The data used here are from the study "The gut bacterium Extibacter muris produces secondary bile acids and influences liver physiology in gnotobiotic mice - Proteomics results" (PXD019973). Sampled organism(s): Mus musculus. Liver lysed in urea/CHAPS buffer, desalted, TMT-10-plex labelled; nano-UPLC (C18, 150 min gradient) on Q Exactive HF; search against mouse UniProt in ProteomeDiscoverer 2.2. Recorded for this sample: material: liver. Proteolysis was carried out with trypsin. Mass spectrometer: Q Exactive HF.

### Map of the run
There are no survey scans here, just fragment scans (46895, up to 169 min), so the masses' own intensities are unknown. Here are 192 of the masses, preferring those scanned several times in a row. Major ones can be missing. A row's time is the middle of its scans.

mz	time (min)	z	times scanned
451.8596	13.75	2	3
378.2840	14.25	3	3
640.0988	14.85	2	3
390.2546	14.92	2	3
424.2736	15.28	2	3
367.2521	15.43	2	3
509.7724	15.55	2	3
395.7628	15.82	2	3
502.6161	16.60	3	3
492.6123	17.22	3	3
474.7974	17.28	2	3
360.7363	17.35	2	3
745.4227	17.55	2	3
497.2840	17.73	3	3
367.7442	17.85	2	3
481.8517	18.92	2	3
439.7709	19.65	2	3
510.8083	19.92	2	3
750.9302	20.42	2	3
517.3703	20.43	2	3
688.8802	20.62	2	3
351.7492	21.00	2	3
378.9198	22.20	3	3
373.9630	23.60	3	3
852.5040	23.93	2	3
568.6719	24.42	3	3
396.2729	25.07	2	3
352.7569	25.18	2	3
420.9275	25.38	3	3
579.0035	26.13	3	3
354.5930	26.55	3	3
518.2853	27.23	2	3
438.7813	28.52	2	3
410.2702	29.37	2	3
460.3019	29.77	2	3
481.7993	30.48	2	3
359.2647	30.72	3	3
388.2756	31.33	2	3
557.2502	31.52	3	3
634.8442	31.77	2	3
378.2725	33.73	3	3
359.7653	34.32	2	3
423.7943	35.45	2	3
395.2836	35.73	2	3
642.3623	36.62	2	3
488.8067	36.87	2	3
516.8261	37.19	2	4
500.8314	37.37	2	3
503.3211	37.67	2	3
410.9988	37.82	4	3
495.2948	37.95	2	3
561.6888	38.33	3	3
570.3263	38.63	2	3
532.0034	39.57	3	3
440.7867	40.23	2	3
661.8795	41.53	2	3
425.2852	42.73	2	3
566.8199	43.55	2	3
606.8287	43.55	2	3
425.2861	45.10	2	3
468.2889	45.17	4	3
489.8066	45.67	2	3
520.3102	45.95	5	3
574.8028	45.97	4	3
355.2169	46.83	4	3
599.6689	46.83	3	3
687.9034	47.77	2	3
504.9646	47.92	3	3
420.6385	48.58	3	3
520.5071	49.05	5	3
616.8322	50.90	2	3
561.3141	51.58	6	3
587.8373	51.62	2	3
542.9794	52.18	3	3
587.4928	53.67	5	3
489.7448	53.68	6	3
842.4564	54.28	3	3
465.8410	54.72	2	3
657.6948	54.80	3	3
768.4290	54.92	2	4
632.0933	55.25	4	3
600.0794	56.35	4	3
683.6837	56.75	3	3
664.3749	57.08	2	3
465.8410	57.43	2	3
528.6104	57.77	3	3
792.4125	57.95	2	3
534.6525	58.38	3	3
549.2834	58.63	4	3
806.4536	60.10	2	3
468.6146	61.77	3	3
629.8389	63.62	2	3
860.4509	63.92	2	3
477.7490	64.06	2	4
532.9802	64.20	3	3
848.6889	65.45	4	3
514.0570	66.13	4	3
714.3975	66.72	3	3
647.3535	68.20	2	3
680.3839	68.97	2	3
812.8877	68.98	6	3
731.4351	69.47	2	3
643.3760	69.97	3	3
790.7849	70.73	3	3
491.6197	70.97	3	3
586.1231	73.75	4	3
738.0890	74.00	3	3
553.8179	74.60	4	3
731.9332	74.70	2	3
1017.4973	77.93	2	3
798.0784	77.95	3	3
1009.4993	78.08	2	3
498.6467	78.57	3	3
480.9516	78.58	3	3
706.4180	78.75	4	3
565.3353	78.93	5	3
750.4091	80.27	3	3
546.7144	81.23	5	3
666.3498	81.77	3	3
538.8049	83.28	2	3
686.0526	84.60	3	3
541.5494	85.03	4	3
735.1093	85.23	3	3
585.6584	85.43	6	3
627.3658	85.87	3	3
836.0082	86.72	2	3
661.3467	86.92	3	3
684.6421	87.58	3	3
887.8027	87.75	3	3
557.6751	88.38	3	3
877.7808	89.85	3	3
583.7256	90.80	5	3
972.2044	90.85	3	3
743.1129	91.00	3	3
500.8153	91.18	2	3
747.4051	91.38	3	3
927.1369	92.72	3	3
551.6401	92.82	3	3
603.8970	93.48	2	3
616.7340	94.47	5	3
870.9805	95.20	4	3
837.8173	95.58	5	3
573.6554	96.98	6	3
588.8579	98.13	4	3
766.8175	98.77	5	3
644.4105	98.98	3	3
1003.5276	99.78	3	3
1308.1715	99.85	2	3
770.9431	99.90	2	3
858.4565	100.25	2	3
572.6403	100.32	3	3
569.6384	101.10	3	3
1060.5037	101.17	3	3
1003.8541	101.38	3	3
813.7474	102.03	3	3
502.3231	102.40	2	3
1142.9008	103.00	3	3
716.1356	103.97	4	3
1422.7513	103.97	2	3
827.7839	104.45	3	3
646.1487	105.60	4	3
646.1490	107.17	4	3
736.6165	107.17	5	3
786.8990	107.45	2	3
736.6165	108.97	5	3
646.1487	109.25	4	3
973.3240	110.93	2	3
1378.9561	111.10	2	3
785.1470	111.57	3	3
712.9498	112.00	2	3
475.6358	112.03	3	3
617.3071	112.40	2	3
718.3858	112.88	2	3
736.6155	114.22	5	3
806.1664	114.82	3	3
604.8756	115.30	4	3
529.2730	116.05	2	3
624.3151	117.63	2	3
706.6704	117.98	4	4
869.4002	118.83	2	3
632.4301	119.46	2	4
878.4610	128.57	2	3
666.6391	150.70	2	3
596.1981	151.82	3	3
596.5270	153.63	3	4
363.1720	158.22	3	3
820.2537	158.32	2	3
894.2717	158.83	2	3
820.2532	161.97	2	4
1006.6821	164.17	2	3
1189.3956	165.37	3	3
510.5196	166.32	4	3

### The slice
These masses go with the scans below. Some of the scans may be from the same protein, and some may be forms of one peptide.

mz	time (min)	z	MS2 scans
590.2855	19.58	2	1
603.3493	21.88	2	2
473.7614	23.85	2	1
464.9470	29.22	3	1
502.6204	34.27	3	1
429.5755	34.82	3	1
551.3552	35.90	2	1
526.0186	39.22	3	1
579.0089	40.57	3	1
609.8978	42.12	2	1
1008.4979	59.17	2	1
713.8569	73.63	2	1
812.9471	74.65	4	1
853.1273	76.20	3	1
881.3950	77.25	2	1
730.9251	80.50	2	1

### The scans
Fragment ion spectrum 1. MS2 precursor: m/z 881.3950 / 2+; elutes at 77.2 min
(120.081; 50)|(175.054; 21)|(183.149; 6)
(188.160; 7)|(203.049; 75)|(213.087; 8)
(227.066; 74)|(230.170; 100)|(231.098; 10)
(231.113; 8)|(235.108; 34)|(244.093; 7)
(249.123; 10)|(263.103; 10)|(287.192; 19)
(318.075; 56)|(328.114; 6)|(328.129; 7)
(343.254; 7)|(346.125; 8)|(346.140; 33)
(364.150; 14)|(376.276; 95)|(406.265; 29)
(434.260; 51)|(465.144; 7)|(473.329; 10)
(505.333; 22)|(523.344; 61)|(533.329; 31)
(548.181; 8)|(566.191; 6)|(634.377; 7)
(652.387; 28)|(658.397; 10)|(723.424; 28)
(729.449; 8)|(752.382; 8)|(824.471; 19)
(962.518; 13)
Peak labels: 230.170 intact tag | 376.276 y1 | 203.049 b1 | 523.344 y2 | 318.075 b2 | 120.081 imm F | 235.108 int. DF-CO | 346.140 int. DFT-H2O | 652.387 y3 | 723.424 y4 | 505.333 y2-H2O | 175.054 a1 | 824.471 y5 | 364.150 int. DFT | 231.098 int. TE | 249.123 int. FT | 263.103 int. DF | 213.087 int. TE-H2O | 548.181 b4-H2O | 346.125 int. TED | 231.113 int. FT-H2O | 634.377 y3-H2O | 465.144 b3 | 244.093 int. DQ | 328.114 int. TED-H2O | 566.191 b4
Interpretation: [Acetyl]-C[Carbamidomethyl]DFTEDQTAEFK[TMT6plex], 99%
Protein: Myosin light polypeptide 6 (Myl6, Q60605)
Further peaks fit a co-eluting peptide: [TMT6plex]-GFVPVAPIC[Carbamidomethyl]TDK[TMT6plex], charge 2, m/z 881.50; its peaks: 434.260 b2 | 533.329 b3 | 729.449 b5 | 752.382 y4 | 962.518 y6

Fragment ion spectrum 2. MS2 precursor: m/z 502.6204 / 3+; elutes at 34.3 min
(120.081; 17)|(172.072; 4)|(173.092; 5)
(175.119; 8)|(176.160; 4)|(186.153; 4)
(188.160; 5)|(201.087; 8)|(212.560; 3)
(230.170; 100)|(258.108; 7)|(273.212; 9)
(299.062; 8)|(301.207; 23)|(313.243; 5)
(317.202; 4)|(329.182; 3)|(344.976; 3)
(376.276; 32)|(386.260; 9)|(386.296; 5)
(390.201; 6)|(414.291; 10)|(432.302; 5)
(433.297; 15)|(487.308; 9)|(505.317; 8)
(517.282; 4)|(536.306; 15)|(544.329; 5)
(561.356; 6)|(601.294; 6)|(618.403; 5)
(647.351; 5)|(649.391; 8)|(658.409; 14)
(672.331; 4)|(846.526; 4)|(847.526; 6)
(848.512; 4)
Peak labels: 230.170 intact tag | 376.276 y1 | 120.081 imm F | 433.297 y2 | 658.409 y4 | 561.356 y3 | 544.329 y3-NH3 | 172.072 b3
Interpretation: GGGGDFK[TMT6plex]PQGK[TMT6plex], 99%
Protein: Nucleolin (Ncl, P09405)

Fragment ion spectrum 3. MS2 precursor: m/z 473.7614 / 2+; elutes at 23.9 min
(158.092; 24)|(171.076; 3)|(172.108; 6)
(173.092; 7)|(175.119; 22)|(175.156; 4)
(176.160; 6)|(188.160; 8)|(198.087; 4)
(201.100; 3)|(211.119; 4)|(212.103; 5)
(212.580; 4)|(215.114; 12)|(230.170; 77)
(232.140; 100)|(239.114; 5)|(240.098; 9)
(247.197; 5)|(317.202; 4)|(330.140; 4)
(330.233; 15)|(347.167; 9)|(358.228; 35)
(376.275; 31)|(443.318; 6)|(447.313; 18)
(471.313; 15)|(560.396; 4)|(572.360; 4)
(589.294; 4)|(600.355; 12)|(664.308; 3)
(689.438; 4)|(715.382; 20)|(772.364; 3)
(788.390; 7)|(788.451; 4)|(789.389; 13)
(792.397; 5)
Peak labels: 232.140 y2 | 230.170 intact tag | 358.228 b2 | 158.092 y1-NH3 | 175.119 y1 | 715.382 b5 | 330.233 a2 | 600.355 b4 | 215.114 y2-NH3 | 347.167 y3 | 330.140 y3-NH3 | 589.294 y5 | 572.360 a4
Interpretation: [TMT6plex]-GAEIDGR, 85% / [TMT6plex]-GAIEDGR, 5%
Protein: Nucleolin (Ncl, P09405)

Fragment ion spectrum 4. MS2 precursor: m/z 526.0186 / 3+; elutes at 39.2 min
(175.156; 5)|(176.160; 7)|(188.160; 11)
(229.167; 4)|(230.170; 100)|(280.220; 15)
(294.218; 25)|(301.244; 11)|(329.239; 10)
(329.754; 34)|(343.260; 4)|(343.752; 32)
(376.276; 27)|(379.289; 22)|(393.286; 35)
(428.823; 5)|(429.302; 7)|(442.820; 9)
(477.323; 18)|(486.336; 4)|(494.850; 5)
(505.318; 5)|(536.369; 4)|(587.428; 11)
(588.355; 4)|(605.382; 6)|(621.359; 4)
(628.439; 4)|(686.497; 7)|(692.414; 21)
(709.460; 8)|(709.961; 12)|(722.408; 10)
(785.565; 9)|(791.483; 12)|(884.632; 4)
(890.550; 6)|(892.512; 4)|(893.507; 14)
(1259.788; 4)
Peak labels: 230.170 intact tag | 393.286 b3++ | 343.752 b2++ | 376.276 y1 | 294.218 b1++ | 692.414 y4 | 477.323 y2 | 791.483 y5 | 587.428 b1 | 442.820 b4++ | 785.565 b3 | 686.497 b2 | 890.550 y6 | 605.382 y3 | 486.336 b5++ | 588.355 y3-NH3 | 884.632 b4
Interpretation: [TMT6plex]-K[TMT6plex]VVVSQTK[TMT6plex], 99%
Protein: Nucleolin (Ncl, P09405)

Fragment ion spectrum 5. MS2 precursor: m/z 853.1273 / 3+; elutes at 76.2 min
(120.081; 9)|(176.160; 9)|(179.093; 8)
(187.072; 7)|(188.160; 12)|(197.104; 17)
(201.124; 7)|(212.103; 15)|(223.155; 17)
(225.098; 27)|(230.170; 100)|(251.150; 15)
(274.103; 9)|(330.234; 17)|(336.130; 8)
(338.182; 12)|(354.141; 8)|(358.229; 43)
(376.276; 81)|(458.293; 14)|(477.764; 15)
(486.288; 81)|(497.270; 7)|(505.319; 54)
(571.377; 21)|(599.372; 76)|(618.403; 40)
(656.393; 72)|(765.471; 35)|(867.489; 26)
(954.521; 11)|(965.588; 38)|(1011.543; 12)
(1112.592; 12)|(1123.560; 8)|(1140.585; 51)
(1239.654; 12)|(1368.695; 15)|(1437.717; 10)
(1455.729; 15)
Peak labels: 230.170 intact tag | 376.276 y1 | 486.288 b2 | 599.372 b3 | 656.393 b4 | 505.319 y2 | 1140.585 b9 | 358.229 b1 | 618.403 y3 | 965.588 y6 | 765.471 y4 | 225.098 int. SH | 867.489 b6 | 571.377 a3 | 330.234 a1 | 223.155 int. HL-CO | 197.104 int. SH-CO | 1368.695 b11 | 212.103 int. PN | 251.150 int. HL | 1455.729 b12 | 458.293 a2 | 1011.543 b8 | 1112.592 a9 | 338.182 int. SHL | 1239.654 b10 | 954.521 b7 | 1437.717 b12-H2O | 274.103 int. SGE | 120.081 imm F | 336.130 int. ESH-H2O | 1123.560 b9-NH3 | 354.141 int. ESH | 201.124 int. LS | 187.072 int. GE
Interpretation: [TMT6plex]-QQLGPNSGEVESHLSFLEK[TMT6plex], 99%
Protein: Apolipoprotein A-IV (Apoa4, P06728)

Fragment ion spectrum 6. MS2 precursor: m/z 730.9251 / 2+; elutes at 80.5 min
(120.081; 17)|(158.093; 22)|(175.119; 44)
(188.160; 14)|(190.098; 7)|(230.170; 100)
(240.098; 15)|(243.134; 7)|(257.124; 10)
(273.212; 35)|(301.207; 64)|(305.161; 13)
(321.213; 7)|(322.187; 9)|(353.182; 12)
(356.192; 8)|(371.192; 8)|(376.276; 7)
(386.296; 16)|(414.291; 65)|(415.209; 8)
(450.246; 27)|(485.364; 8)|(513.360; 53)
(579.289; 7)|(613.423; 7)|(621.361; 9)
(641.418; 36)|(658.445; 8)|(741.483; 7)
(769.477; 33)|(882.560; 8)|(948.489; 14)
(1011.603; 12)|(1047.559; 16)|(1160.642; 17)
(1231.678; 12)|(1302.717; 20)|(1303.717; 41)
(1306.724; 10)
Peak labels: 230.170 intact tag | 414.291 b2 | 301.207 b1 | 513.360 b3 | 175.119 y1 | 641.418 b4 | 273.212 a1 | 769.477 b5 | 450.246 y3 | 158.093 y1-NH3 | 120.081 imm F | 1160.642 y9 | 1047.559 y8 | 386.296 a2 | 948.489 y7 | 305.161 y2-NH3 | 1011.603 b7 | 353.182 int. QLE-H2O | 257.124 int. QQ | 322.187 y2 | 882.560 b6 | 356.192 int. VQQ | 485.364 a3 | 371.192 int. QLE | 741.483 a5 | 579.289 y4 | 243.134 int. LE | 613.423 a4
Interpretation: [TMT6plex]-ALVQQLEQFR, 99%
Protein: Apolipoprotein A-IV (Apoa4, P06728)

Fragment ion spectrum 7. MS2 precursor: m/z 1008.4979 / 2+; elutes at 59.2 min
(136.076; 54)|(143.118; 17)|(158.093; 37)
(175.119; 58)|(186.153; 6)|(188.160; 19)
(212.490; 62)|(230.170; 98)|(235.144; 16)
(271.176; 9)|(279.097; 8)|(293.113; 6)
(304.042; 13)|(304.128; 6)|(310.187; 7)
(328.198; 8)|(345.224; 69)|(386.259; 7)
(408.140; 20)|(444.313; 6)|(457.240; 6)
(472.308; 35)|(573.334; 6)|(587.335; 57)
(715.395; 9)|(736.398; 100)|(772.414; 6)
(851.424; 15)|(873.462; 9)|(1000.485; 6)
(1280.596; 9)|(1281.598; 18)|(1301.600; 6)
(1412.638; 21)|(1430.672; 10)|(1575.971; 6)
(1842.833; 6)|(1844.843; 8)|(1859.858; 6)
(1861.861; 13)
Peak labels: 736.398 y6 | 230.170 intact tag | 345.224 y3 | 175.119 y1 | 587.335 b3 | 136.076 imm Y | 158.093 y1-NH3 | 472.308 b2 | 1412.638 y12-NH3 | 408.140 int. YED | 851.424 y7 | 1280.596 b9 | 271.176 y2-NH3 | 715.395 b4 | 873.462 b6 | 328.198 y3-NH3 | 279.097 int. DY | 293.113 int. YE | 444.313 a2 | 1301.600 y11 | 457.240 y4-NH3 | 573.334 y5 | 772.414 b5
Interpretation: NK[TMT6plex]DQGTYEDYVEGLR, 99%
Protein: Myosin light polypeptide 6 (Myl6, Q60605)

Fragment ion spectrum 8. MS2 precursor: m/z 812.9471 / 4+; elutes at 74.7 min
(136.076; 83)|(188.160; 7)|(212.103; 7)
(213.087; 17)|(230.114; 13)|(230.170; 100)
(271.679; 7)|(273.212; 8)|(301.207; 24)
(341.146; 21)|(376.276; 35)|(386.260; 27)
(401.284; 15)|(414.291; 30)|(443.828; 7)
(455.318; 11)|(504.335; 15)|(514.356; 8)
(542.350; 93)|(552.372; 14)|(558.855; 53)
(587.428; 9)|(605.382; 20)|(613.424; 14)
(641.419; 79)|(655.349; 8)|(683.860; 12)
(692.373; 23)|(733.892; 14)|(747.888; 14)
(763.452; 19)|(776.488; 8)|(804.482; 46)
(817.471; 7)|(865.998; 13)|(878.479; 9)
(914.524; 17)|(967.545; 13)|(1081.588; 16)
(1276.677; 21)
Peak labels: 230.170 intact tag | 542.350 b3 | 136.076 imm Y | 641.419 b4 | 804.482 b5 | 376.276 y1 | 414.291 b2 | 301.207 b1 | 1276.677 y10 | 341.146 int. PDQ | 605.382 y3 | 763.452 y5 | 213.087 int. PD | 914.524 y13++ | 1081.588 b7 | 504.335 y2 | 552.372 int. PPK[TMT6plex] | 613.424 a4 | 230.114 int. TQ | 865.998 y12++ | 967.545 b6 | 455.318 int. PK[TMT6plex] | 878.479 y6 | 776.488 a5 | 514.356 a3 | 273.212 a1 | 212.103 int. NP | 817.471 y11++
Interpretation: [TMT6plex]-AIQVYYNPDQPPK[TMT6plex]PGMIDSATQK[TMT6plex], 99%
Protein: Fibrinogen gamma chain (Fgg, Q8VCM7)

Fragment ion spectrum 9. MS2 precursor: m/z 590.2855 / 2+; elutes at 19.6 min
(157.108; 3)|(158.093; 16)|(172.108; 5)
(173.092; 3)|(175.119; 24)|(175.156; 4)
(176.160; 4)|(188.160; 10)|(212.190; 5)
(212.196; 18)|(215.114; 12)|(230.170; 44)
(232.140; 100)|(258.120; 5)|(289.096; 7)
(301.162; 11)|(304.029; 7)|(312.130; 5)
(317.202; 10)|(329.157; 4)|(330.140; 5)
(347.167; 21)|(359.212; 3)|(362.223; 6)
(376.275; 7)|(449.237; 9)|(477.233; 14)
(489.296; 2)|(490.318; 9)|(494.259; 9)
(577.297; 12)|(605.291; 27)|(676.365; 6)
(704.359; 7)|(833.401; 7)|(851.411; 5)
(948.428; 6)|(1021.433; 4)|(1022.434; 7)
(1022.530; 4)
Peak labels: 232.140 y2 | 230.170 intact tag | 605.291 b3 | 175.119 y1 | 347.167 y3 | 158.093 y1-NH3 | 477.233 b2 | 577.297 a3 | 215.114 y2-NH3 | 317.202 b1 | 449.237 a2 | 833.401 b5 | 704.359 b4 | 289.096 int. C[Carbamidomethyl]Q | 948.428 b6 | 676.365 a4 | 330.140 y3-NH3 | 329.157 y3-H2O | 157.108 y1-H2O
Interpretation: [TMT6plex]-SC[Carbamidomethyl]QVEN[Deamidated]GR, 99%
Protein: Muscleblind-like protein 1 (Mbnl1, Q9JKP5) (or a close relative)

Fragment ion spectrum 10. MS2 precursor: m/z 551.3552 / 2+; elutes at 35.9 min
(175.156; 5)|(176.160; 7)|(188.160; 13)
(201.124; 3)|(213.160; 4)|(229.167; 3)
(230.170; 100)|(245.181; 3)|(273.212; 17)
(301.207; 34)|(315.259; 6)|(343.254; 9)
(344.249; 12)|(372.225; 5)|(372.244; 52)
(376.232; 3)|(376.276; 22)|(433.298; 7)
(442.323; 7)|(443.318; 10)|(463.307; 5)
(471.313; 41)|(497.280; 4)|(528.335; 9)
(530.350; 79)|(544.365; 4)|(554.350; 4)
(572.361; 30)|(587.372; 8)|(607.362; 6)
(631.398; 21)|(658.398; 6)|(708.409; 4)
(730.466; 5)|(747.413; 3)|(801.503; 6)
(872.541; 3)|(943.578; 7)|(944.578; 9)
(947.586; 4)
Peak labels: 230.170 intact tag | 530.350 y3 | 372.244 b2 | 471.313 b3 | 301.207 b1 | 572.361 b4 | 376.276 y1 | 631.398 y4 | 273.212 a1 | 344.249 a2 | 443.318 a3 | 433.298 y2 | 801.503 y6 | 730.466 y5 | 554.350 b4-H2O | 544.365 a4 | 201.124 int. VT
Interpretation: [TMT6plex]-AAVTPGK[TMT6plex], 99%
Protein: Nucleolin (Ncl, P09405)

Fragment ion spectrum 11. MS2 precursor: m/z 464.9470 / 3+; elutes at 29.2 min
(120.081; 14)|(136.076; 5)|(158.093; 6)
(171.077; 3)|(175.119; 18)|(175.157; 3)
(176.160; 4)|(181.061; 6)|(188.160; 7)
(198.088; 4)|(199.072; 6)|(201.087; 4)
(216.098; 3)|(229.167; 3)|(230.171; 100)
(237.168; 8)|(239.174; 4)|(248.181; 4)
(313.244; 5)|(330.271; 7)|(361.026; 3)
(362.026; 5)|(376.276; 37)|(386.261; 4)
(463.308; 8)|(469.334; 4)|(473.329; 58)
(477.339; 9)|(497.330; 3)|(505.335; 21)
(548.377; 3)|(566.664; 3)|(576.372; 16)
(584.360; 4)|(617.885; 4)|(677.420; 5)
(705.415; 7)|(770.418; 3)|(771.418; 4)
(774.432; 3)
Peak labels: 230.171 intact tag | 473.329 y2 | 376.276 y1 | 505.335 b2 | 576.372 b3 | 120.081 imm F | 477.339 a2 | 237.168 y2++ | 330.271 a1 | 705.415 b4 | 677.420 a4 | 584.360 y3-NH3 | 201.087 int. AE | 198.088 int. SQ-H2O | 548.377 a3 | 216.098 int. SQ | 774.432 b5-H2O
Interpretation: K[TMT6plex]FAESQPK[TMT6plex], 75%
Protein: Elongation factor 1-gamma (Eef1g, Q9D8N0), if the peptide is right

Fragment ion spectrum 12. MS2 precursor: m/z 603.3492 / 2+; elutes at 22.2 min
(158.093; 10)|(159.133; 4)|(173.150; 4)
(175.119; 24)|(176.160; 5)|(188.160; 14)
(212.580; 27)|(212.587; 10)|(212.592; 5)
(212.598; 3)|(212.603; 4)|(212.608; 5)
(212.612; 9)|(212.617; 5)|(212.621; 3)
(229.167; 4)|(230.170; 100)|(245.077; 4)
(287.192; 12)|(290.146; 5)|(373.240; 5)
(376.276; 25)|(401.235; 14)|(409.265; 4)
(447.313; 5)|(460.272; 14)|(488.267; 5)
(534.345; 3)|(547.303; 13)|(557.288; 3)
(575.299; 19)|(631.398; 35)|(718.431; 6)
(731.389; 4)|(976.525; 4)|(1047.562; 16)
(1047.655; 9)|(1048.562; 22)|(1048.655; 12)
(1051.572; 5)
Peak labels: 230.170 intact tag | 631.398 y4 | 376.276 y1 | 575.299 b4 | 460.272 a3 | 401.235 b2 | 547.303 a4 | 287.192 b1 | 718.431 y5 | 488.267 b3 | 373.240 a2 | 557.288 b4-H2O
Interpretation: [TMT6plex]-GNSSGTPK[TMT6plex], 98%
Protein: Mitogen-activated protein kinase kinase kinase 11 (Map3k11, Q80XI6)

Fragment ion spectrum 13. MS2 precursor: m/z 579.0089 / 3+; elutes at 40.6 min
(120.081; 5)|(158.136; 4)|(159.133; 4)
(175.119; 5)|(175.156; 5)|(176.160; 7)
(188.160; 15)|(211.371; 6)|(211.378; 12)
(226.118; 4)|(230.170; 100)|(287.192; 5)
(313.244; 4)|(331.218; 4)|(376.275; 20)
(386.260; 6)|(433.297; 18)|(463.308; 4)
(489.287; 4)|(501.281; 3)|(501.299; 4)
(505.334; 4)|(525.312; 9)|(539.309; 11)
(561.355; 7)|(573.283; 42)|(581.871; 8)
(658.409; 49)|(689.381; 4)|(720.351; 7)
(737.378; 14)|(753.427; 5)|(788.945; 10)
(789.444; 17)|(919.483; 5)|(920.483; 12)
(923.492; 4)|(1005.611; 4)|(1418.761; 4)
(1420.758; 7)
Compared with scan 2, the neutral mass is about 229.17 Da heavier. Recurring here: that scan's y1, y2, y3 and y4.
Peak labels: 230.170 intact tag | 658.409 y4 | 573.283 b5 | 376.275 y1 | 433.297 y2 | 539.309 b7++ | 581.871 y6++ | 561.355 y3 | 720.351 b6 | 120.081 imm F | 287.192 b1
Interpretation: [TMT6plex]-GGGGDFK[TMT6plex]PQGK[TMT6plex], 99%
Protein: Nucleolin (Ncl, P09405)

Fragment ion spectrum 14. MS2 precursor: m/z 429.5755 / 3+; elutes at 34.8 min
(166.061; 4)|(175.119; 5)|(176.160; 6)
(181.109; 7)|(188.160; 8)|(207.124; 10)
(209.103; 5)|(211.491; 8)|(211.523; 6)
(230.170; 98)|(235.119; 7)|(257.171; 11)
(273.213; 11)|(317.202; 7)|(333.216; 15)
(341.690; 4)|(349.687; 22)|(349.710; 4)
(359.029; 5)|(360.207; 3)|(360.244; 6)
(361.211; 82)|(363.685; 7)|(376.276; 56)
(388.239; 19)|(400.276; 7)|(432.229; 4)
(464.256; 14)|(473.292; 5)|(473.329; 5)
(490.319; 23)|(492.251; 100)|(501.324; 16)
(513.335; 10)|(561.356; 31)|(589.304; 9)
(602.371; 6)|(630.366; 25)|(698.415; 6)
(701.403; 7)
Peak labels: 492.251 b2 | 230.170 intact tag | 361.211 b1 | 376.276 y1 | 561.356 y3 | 490.319 y2 | 333.216 a1 | 464.256 a2 | 207.124 int. PH-CO | 589.304 b3 | 363.685 b4++ | 181.109 int. HA-CO | 235.119 int. PH | 698.415 y4 | 209.103 int. HA | 473.292 y2-NH3 | 349.710 y4++
Interpretation: [TMT6plex]-MMPHANK[TMT6plex], 99%
Protein: Apolipoprotein A-IV (Apoa4, P06728)

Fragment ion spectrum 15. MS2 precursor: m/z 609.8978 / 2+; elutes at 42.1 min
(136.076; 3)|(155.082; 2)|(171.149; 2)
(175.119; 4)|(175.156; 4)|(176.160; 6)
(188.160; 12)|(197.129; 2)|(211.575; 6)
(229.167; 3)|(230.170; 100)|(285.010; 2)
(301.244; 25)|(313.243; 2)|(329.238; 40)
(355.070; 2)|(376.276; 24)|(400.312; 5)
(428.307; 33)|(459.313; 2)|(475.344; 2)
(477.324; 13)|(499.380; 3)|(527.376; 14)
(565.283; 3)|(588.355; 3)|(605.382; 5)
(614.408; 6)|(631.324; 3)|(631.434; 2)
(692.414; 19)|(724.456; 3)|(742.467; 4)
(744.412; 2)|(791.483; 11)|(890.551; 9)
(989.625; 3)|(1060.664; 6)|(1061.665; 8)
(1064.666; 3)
Against scan 4, this peptide measures about 357.25 Da lighter. Shared peaks include that scan's y1, y2, y3, y4, y5 and y6. Moved by the same mass: scan 4's b2 to 329.238 (b1 here), b3 to 428.307 (b2 here), b4 to 527.376 (b3 here).
Peak labels: 230.170 intact tag | 329.238 b1 | 428.307 b2 | 301.244 a1 | 376.276 y1 | 692.414 y4 | 527.376 b3 | 477.324 y2 | 791.483 y5 | 890.551 y6 | 614.408 b4 | 400.312 a2 | 605.382 y3 | 742.467 b5 | 724.456 b5-H2O | 499.380 a3 | 588.355 y3-NH3 | 459.313 y2-H2O
Interpretation: [TMT6plex]-VVVSQTK[TMT6plex], 99%
Protein: Nucleolin (Ncl, P09405)

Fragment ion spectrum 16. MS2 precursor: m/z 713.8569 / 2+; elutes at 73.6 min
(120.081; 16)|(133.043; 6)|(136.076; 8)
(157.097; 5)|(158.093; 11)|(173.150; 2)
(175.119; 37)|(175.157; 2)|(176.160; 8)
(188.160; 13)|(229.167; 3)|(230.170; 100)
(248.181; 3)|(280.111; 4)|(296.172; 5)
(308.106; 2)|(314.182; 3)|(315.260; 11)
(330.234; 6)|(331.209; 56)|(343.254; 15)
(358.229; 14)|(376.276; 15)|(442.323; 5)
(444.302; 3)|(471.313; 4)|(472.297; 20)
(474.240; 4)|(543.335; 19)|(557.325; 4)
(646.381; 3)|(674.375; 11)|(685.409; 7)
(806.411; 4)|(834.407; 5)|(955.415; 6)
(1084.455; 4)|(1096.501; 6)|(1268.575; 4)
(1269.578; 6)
Peak labels: 230.170 intact tag | 331.209 y3 | 175.119 y1 | 472.297 b2 | 543.335 b3 | 120.081 imm F | 343.254 b1 | 674.375 b4 | 315.260 a1 | 158.093 y1-NH3 | 1096.501 b7 | 955.415 y8 | 133.043 imm C(cam) | 157.097 int. GV | 834.407 b5 | 806.411 a5 | 1084.455 y9 | 280.111 int. C[Carbamidomethyl]F-CO | 314.182 y3-NH3 | 444.302 a2 | 646.381 a4 | 308.106 int. C[Carbamidomethyl]F
Interpretation: [TMT6plex]-LEAMC[Carbamidomethyl]FDGVR, 99%
Protein: Eukaryotic translation initiation factor 1A (Eif1a, Q60872)

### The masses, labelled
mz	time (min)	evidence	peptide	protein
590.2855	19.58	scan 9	[TMT6plex]-SC[Carbamidomethyl]QVEN[Deamidated]GR	Mbnl1 (or a close relative)
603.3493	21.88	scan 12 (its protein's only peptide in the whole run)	[TMT6plex]-GNSSGTPK[TMT6plex]	Map3k11 (rests on one peptide)
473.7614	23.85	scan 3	[TMT6plex]-GAEIDGR	Ncl
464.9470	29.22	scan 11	K[TMT6plex]FAESQPK[TMT6plex] (uncertain)	Eef1g, if the peptide is right
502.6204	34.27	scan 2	GGGGDFK[TMT6plex]PQGK[TMT6plex]	Ncl
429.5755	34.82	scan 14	[TMT6plex]-MMPHANK[TMT6plex]	Apoa4
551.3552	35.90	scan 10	[TMT6plex]-AAVTPGK[TMT6plex]	Ncl
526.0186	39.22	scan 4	[TMT6plex]-K[TMT6plex]VVVSQTK[TMT6plex]	Ncl
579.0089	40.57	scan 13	[TMT6plex]-GGGGDFK[TMT6plex]PQGK[TMT6plex]	Ncl
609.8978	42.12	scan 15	[TMT6plex]-VVVSQTK[TMT6plex]	Ncl
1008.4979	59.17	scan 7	NK[TMT6plex]DQGTYEDYVEGLR	Myl6
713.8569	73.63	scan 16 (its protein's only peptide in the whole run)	[TMT6plex]-LEAMC[Carbamidomethyl]FDGVR	Eif1a (rests on one peptide)
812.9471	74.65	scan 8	[TMT6plex]-AIQVYYNPDQPPK[TMT6plex]PGMIDSATQK[TMT6plex]	Fgg
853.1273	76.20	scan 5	[TMT6plex]-QQLGPNSGEVESHLSFLEK[TMT6plex]	Apoa4
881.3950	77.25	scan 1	[Acetyl]-C[Carbamidomethyl]DFTEDQTAEFK[TMT6plex]	Myl6
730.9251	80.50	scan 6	[TMT6plex]-ALVQQLEQFR	Apoa4

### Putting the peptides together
- Scans 1 and 7: 2 peptides of Myosin light polypeptide 6 (Myl6, Q60605). These scans cover residues 2-13 and 80-94 of its 151 residues.
- Scans 2, 3, 4, 10, 13 and 15: 5 peptides of Nucleolin (Ncl, P09405). These scans cover residues 63-70, 81-87, 453-459 and 692-702 of its 707 residues.
- Scans 5, 6 and 14: 3 peptides of Apolipoprotein A-IV (Apoa4, P06728). These scans cover residues 113-119 and 317-345 of its 395 residues.